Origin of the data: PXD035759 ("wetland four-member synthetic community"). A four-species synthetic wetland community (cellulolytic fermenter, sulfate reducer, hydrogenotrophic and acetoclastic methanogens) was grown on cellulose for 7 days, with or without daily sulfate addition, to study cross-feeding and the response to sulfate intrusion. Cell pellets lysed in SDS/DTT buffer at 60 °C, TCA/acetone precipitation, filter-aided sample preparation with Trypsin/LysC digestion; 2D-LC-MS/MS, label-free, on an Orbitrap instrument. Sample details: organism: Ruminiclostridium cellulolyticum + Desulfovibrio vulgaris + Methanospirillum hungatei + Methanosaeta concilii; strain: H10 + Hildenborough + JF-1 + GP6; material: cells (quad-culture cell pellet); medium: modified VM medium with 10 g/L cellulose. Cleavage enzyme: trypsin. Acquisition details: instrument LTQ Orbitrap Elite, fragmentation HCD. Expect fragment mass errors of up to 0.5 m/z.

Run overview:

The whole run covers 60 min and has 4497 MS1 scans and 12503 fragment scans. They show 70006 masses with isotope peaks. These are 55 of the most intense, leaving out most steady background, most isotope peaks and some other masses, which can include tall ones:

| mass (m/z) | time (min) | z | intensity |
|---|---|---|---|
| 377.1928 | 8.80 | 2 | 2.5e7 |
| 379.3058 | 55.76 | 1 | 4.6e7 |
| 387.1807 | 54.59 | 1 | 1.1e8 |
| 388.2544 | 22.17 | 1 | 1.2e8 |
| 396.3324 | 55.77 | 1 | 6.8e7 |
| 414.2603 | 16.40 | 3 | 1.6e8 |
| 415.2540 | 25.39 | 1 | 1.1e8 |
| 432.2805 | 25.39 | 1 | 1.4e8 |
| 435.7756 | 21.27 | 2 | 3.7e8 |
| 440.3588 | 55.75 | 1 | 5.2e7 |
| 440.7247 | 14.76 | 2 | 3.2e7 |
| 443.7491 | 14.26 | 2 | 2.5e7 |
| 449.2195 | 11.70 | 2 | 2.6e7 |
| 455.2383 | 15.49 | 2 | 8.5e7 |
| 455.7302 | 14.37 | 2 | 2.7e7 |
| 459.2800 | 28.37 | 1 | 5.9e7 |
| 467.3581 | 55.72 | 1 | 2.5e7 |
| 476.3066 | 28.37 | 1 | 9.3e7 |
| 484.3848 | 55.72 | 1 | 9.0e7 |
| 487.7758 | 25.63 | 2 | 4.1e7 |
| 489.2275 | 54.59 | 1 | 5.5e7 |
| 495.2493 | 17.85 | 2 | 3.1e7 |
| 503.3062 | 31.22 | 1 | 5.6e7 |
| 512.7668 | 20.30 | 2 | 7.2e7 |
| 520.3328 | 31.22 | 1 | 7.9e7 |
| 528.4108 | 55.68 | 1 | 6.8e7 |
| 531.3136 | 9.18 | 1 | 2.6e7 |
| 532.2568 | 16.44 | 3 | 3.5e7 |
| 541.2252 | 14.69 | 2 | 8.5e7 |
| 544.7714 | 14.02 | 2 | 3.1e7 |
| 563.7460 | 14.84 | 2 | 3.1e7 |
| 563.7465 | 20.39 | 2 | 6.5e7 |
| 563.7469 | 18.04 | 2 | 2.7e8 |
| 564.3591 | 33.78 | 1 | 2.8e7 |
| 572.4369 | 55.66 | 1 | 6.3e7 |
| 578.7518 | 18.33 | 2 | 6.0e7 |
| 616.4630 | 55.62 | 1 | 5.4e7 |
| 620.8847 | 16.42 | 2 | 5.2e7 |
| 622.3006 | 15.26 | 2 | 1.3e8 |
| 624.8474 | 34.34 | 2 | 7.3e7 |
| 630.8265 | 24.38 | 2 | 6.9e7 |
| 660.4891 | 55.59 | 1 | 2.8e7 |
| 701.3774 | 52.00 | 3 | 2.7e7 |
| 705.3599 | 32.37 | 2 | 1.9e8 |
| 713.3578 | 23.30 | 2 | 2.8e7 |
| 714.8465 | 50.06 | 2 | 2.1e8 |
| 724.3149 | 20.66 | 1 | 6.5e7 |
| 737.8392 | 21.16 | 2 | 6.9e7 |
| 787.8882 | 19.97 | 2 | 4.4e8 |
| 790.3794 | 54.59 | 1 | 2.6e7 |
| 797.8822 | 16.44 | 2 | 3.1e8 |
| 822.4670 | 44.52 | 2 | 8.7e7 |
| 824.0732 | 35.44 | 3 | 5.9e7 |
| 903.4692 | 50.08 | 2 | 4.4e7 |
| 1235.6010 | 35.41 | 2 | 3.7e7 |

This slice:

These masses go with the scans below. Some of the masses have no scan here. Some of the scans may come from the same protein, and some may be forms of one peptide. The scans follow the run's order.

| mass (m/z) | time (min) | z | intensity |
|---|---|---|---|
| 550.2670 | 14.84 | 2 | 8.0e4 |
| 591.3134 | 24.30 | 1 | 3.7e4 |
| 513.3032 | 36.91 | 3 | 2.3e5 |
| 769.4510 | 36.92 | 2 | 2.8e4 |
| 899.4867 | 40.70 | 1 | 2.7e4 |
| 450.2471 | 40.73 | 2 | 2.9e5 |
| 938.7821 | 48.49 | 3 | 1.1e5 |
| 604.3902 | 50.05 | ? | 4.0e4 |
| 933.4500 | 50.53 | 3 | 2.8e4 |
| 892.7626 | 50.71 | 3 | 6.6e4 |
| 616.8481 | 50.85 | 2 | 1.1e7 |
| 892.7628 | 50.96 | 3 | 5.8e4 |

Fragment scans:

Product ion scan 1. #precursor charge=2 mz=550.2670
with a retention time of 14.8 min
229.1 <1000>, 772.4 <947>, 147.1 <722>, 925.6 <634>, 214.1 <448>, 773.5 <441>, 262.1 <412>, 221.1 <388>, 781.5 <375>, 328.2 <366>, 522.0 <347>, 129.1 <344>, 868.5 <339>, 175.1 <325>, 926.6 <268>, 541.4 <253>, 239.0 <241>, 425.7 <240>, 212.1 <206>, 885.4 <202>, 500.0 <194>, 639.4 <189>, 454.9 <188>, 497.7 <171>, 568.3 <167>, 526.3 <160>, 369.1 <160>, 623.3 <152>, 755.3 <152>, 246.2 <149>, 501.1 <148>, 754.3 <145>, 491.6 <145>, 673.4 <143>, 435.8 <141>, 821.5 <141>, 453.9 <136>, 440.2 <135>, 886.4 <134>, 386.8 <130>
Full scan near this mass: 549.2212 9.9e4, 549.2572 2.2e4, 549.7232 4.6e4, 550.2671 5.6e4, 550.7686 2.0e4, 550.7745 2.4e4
Fragment annotation: 129.1 y1-H2O | 147.1 a2 or y1 | 175.1 b2 | 214.1 b3-H2O | 246.2 y2 | 425.7 y8-H2O++ | 541.4 precursor-H2O++ | 781.5 y7 | 868.5 y8 | 925.6 y9 | 926.6 y9 13C
Match: SSGSGSDYLVK, 99%

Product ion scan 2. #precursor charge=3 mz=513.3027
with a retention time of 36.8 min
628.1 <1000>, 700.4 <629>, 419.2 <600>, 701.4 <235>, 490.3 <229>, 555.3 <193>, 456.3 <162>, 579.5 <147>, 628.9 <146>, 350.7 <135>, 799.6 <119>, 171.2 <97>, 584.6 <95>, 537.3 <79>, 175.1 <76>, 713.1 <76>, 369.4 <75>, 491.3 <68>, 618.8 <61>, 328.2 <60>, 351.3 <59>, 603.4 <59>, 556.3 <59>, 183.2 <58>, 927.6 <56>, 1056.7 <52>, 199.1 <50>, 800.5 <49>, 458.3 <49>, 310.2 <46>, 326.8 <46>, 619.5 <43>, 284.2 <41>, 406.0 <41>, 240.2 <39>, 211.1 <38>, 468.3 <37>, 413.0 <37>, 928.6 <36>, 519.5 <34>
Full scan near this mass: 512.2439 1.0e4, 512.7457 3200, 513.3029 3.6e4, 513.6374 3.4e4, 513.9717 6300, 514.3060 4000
Fragment annotation: 171.2 b2 | 175.1 y1 | 284.2 b3 | 350.7 y6++ | 419.2 y11+++ | 468.3 b9++ | 490.3 y4 | 491.3 y4 13C | 579.5 y10++ | 603.4 y5 | 628.1 y11++ | 700.4 y6 | 701.4 y6 13C | 713.1 y13++ | 799.6 y7 | 800.5 y7 13C | 927.6 y8 | 928.6 y8 13C | 1056.7 y9
Match: LGIPTEKVPISIDR, 99%

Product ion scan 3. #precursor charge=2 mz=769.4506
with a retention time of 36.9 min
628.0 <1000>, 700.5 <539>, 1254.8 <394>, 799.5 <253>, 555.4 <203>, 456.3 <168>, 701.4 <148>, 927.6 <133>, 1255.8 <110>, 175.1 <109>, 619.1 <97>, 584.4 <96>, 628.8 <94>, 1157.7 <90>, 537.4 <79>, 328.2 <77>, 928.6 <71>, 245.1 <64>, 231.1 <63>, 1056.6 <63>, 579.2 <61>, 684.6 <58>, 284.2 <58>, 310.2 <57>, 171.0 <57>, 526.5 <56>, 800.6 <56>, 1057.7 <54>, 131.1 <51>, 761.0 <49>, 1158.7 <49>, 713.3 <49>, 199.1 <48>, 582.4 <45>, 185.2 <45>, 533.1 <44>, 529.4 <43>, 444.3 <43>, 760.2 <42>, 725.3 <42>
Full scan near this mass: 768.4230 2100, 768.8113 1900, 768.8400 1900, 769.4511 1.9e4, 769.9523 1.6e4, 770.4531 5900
The same neutral mass as scan 2, in a different charge state and at about the same time. The peaks in common include that scan's b2, b3, y1, y6, y7, y8, y9 and y11++.
Fragment annotation: 171.0 b2 | 175.1 y1 | 284.2 b3 | 619.1 y11-H2O++ | 628.0 y11++ | 684.6 y12++ | 700.5 y6 | 701.4 y6 13C | 799.5 y7 | 800.6 y7 13C | 927.6 y8 | 928.6 y8 13C | 1056.6 y9 | 1157.7 y10 | 1158.7 y10 13C | 1254.8 y11 | 1255.8 y11 13C
Match: LGIPTEKVPISIDR, 99%

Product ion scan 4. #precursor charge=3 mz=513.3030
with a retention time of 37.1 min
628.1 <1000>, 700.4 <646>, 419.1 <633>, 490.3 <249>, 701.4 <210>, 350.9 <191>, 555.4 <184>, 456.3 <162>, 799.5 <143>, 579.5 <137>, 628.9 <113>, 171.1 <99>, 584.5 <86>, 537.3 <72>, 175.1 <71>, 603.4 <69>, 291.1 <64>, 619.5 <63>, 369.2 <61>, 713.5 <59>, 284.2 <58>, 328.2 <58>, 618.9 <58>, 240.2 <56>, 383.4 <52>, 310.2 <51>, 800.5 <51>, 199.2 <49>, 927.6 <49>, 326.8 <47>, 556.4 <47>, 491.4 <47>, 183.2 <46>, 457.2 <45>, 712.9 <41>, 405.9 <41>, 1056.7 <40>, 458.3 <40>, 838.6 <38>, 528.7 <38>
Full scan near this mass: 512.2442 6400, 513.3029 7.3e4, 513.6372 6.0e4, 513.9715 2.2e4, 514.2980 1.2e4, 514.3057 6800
Same neutral mass as scan 3, at another charge and at about the same time. The peaks in common include scan 3's b2, b3, y1, y6, y7, y8, y9 and y11++.
Fragment annotation: 171.1 b2 | 175.1 y1 | 284.2 b3 | 350.9 y6++ | 419.1 y11+++ | 490.3 y4 | 491.4 y4 13C | 528.7 y9++ | 579.5 y10++ | 603.4 y5 | 618.9 y11-H2O++ | 628.1 y11++ | 700.4 y6 | 701.4 y6 13C | 712.9 y13++ | 799.5 y7 | 800.5 y7 13C | 838.6 b8 | 927.6 y8 | 1056.7 y9
Match: LGIPTEKVPISIDR, 99%

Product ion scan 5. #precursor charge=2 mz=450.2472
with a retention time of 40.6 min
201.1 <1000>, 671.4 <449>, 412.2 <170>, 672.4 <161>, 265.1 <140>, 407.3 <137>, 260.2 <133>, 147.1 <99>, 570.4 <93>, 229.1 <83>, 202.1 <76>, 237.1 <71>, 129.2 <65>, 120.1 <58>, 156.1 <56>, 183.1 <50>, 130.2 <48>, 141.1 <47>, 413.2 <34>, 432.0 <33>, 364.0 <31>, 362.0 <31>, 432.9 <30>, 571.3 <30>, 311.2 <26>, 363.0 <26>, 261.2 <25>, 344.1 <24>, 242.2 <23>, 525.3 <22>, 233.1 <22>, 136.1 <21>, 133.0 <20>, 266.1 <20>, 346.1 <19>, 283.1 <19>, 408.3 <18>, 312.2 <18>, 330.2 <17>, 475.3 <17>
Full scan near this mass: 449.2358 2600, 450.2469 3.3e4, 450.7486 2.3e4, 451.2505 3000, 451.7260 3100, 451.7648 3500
Fragment annotation: 120.1 immonium F | 129.2 y1-H2O | 136.1 immonium Y | 147.1 y1 | 201.1 a2 | 229.1 b2 | 242.2 y2-H2O | 260.2 y2 | 330.2 b3 | 407.3 y3 | 408.3 y3 13C | 570.4 y4 | 571.3 y4 13C | 671.4 y5 | 672.4 y5 13C
Match: DITYFLK, 90%

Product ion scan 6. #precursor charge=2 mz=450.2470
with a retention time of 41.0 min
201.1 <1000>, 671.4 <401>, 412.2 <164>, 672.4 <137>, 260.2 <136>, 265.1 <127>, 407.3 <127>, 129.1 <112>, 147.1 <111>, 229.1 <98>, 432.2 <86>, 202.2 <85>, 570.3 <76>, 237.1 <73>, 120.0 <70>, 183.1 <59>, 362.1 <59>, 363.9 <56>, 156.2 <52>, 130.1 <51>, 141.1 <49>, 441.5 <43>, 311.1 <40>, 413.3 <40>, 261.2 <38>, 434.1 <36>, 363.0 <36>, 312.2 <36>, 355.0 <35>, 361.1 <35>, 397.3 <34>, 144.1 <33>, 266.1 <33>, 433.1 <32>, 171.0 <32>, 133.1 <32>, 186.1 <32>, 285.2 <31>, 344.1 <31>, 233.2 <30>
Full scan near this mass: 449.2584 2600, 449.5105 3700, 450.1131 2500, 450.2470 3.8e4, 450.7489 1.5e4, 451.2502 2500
Same precursor as scan 5 and at about the same time. Shared peaks include scan 5's b2, y1, y2, y3, y4 and y5.
Fragment annotation: 120.0 immonium F | 129.1 y1-H2O | 147.1 y1 | 201.1 a2 | 229.1 b2 | 260.2 y2 | 407.3 y3 | 570.3 y4 | 671.4 y5 | 672.4 y5 13C
Match: DITYFLK, 85%; alternatively something unlisted, 15%

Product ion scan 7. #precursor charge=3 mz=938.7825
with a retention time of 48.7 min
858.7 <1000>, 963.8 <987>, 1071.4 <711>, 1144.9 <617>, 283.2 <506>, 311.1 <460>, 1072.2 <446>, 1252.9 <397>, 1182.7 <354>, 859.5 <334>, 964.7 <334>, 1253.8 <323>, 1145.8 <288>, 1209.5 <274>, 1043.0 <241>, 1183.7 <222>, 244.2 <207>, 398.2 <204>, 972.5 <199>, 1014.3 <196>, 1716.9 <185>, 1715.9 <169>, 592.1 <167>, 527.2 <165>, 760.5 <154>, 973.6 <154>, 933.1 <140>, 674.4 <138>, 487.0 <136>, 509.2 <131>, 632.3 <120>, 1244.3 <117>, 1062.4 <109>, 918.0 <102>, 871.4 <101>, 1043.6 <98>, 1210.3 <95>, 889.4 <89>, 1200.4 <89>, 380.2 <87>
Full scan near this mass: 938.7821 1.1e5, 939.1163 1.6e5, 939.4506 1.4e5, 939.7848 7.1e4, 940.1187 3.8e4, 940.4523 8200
Fragment annotation: 244.2 y2 | 283.2 a2 | 311.1 b2 | 380.2 b3-H2O | 398.2 b3 | 487.0 y8++ | 509.2 b4-H2O | 527.2 b4 | 592.1 y10++ | 632.3 y5 | 674.4 b5 | 760.5 y6 | 858.7 y15++ | 871.4 b8-H2O | 889.4 b8 | 933.1 precursor-H2O+++ | 963.8 y17++ | 972.5 y8 | 973.6 y8 13C | 1014.3 y18++ | 1043.0 y19++ | 1071.4 y20++ | 1144.9 y21++ | 1182.7 y10 | 1183.7 y10 13C | 1209.5 y22++ | 1252.9 y23++ | 1715.9 y15 | 1716.9 y15 13C
Match: M[Oxidation]YSEFGGTPIPDSSFPLPDKPYQPK, 99%

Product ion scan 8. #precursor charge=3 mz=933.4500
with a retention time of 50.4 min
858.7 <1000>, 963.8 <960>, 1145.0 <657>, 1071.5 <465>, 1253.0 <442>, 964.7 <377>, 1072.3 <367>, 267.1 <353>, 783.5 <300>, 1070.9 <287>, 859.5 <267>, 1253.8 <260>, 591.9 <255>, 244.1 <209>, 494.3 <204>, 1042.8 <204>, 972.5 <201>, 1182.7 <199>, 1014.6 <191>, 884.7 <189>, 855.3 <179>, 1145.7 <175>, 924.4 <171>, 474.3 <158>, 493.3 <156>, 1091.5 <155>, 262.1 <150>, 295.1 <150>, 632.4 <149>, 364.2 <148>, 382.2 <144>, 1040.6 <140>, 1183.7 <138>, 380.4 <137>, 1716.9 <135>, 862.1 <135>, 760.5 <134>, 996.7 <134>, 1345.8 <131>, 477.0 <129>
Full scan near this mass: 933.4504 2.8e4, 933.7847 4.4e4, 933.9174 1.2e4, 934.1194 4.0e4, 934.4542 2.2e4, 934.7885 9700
Relative to scan 7, the neutral mass is about 16.00 Da lighter. Shared peaks include that scan's y10, y10++, y15++, y17++, y19++, y20++, y21++ and y23++. Moved by the same mass: that scan's b2 to 295.1, b3 to 382.2.
Fragment annotation: 244.1 y2 | 267.1 a2 | 295.1 b2 | 364.2 b3-H2O | 382.2 b3 | 591.9 y10++ | 632.4 y5 | 760.5 y6 | 855.3 b8-H2O | 858.7 y15++ | 963.8 y17++ | 972.5 y8 | 1042.8 y19++ | 1071.5 y20++ | 1145.0 y21++ | 1182.7 y10 | 1183.7 y10 13C | 1253.0 y23++
Match: MYSEFGGTPIPDSSFPLPDKPYQPK, 99%

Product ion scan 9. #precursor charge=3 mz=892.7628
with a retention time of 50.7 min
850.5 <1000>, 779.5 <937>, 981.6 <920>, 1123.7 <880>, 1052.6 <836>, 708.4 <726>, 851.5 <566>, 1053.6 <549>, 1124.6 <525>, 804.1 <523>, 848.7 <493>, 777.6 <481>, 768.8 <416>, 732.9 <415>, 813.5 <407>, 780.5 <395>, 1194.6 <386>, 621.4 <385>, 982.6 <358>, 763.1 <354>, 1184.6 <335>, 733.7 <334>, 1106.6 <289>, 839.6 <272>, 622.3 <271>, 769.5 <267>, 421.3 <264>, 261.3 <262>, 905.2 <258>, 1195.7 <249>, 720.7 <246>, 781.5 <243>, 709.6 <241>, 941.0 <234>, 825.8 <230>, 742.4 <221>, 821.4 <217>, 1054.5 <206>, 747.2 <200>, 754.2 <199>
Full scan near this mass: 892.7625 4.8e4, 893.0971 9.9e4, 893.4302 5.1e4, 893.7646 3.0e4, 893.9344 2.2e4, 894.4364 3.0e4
Fragment annotation: 421.3 y3 | 621.4 y5 | 708.4 y6 | 709.6 y6 13C | 732.9 b14-H2O++ | 777.6 b15++ | 779.5 y7 | 780.5 y7 13C | 804.1 b16-H2O++ | 839.6 b17-H2O++ | 848.7 b17++ | 850.5 y8 | 851.5 y8 13C | 905.2 b18-H2O++ | 981.6 y9 | 982.6 y9 13C | 1052.6 y10 | 1053.6 y10 13C | 1106.6 b10 | 1123.7 y11 | 1124.6 y11 13C | 1194.6 y12 | 1195.7 y12 13C
Match: LDEQHPGTEVAM[Oxidation]GTAAAMAASSIVFR, 85%; alternatively something unlisted, 15%

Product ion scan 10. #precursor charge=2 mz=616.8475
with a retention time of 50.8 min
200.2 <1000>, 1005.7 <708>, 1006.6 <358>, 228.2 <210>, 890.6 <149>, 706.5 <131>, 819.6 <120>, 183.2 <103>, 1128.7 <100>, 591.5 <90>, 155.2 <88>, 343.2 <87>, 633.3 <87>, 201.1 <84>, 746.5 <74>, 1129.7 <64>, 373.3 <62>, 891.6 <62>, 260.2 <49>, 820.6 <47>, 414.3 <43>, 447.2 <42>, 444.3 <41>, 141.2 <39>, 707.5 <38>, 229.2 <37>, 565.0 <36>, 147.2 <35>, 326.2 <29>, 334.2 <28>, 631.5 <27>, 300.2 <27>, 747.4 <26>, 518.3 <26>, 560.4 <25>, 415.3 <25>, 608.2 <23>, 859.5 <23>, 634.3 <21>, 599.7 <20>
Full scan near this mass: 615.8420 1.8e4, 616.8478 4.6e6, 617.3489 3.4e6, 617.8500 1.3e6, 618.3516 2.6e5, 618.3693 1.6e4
Fragment annotation: 147.2 y1 | 200.2 a2 | 228.2 b2 | 260.2 y2 | 326.2 b3-NH3 | 343.2 b3 | 373.3 y3 | 414.3 b4 | 444.3 y4 | 591.5 y5 | 706.5 y6 | 707.5 y6 13C | 819.6 y7 | 820.6 y7 13C | 890.6 y8 | 891.6 y8 13C | 1005.7 y9 | 1006.6 y9 13C
Match: NIDALDFALLK, 60%; alternatively NIDAIDFALLK, 35%
I/L variants: identical fragment masses.

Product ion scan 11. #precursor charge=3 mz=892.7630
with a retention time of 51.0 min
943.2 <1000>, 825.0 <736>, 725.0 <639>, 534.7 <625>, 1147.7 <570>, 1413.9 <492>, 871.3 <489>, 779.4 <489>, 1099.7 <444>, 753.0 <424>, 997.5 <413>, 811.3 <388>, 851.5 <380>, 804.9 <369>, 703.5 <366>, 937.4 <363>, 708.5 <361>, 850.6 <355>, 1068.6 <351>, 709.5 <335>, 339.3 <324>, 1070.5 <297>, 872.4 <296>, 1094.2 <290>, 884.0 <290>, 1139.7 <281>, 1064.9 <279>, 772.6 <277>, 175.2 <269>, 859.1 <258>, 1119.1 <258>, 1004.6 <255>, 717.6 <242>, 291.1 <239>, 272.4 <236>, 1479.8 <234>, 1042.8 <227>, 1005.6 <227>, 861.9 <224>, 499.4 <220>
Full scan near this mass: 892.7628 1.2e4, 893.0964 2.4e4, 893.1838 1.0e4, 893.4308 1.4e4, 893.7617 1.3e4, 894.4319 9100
Same precursor as scan 9 and at about the same time. A modification may sit on another residue here, which would move the fragments between the two sites. Recurring here: scan 9's y6, y7 and y8.
Fragment annotation: 175.2 y1 | 499.4 y9++ | 708.5 y6 | 725.0 b14-H2O++ | 779.4 y7 | 804.9 b16++ | 850.6 y8 | 997.5 y9 | 1068.6 y10 | 1139.7 y11
Match: LDEQHPGTEVAMGTAAAM[Oxidation]AASSIVFR, 90%

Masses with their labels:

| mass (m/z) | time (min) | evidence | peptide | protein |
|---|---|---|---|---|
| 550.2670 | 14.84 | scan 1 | SSGSGSDYLVK | Glucanase (B8I7V6) |
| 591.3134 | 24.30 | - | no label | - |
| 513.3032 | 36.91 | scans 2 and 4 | LGIPTEKVPISIDR | 3-Oxoacyl-(Acyl-carrier-protein (ACP)) synthase III domain protein (B8I0J7) |
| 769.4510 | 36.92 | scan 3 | LGIPTEKVPISIDR | 3-Oxoacyl-(Acyl-carrier-protein (ACP)) synthase III domain protein (B8I0J7) |
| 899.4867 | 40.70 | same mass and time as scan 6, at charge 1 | DITYFLK | 3-Oxoacyl-(Acyl-carrier-protein (ACP)) synthase III domain protein (B8I0J7) |
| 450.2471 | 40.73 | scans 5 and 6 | DITYFLK | 3-Oxoacyl-(Acyl-carrier-protein (ACP)) synthase III domain protein (B8I0J7) |
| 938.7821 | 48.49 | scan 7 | M[Oxidation]YSEFGGTPIPDSSFPLPDKPYQPK | Glucanase (B8I7V6) |
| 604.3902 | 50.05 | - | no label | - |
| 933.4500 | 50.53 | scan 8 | MYSEFGGTPIPDSSFPLPDKPYQPK | Glucanase (B8I7V6) |
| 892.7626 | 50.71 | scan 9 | LDEQHPGTEVAM[Oxidation]GTAAAMAASSIVFR | Glucanase (B8I7V6) |
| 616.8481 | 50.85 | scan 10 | NIDALDFALLK (I or L uncertain) | Glucanase (B8I7V6) |
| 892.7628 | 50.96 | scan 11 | LDEQHPGTEVAMGTAAAM[Oxidation]AASSIVFR | Glucanase (B8I7V6) |

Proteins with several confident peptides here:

- Scans 1, 7, 8, 9, 10 and 11: 4 peptides of Glucanase (Ccel_0734, B8I7V6). These scans cover residues 180-205, 273-283, 493-517 and 721-731 of its 737 residues.
- Scans 2, 3, 4, 5 and 6: 2 peptides of 3-Oxoacyl-(Acyl-carrier-protein (ACP)) synthase III domain protein (Ccel_1215, B8I0J7). These scans cover residues 181-187 and 271-284 of its 351 residues.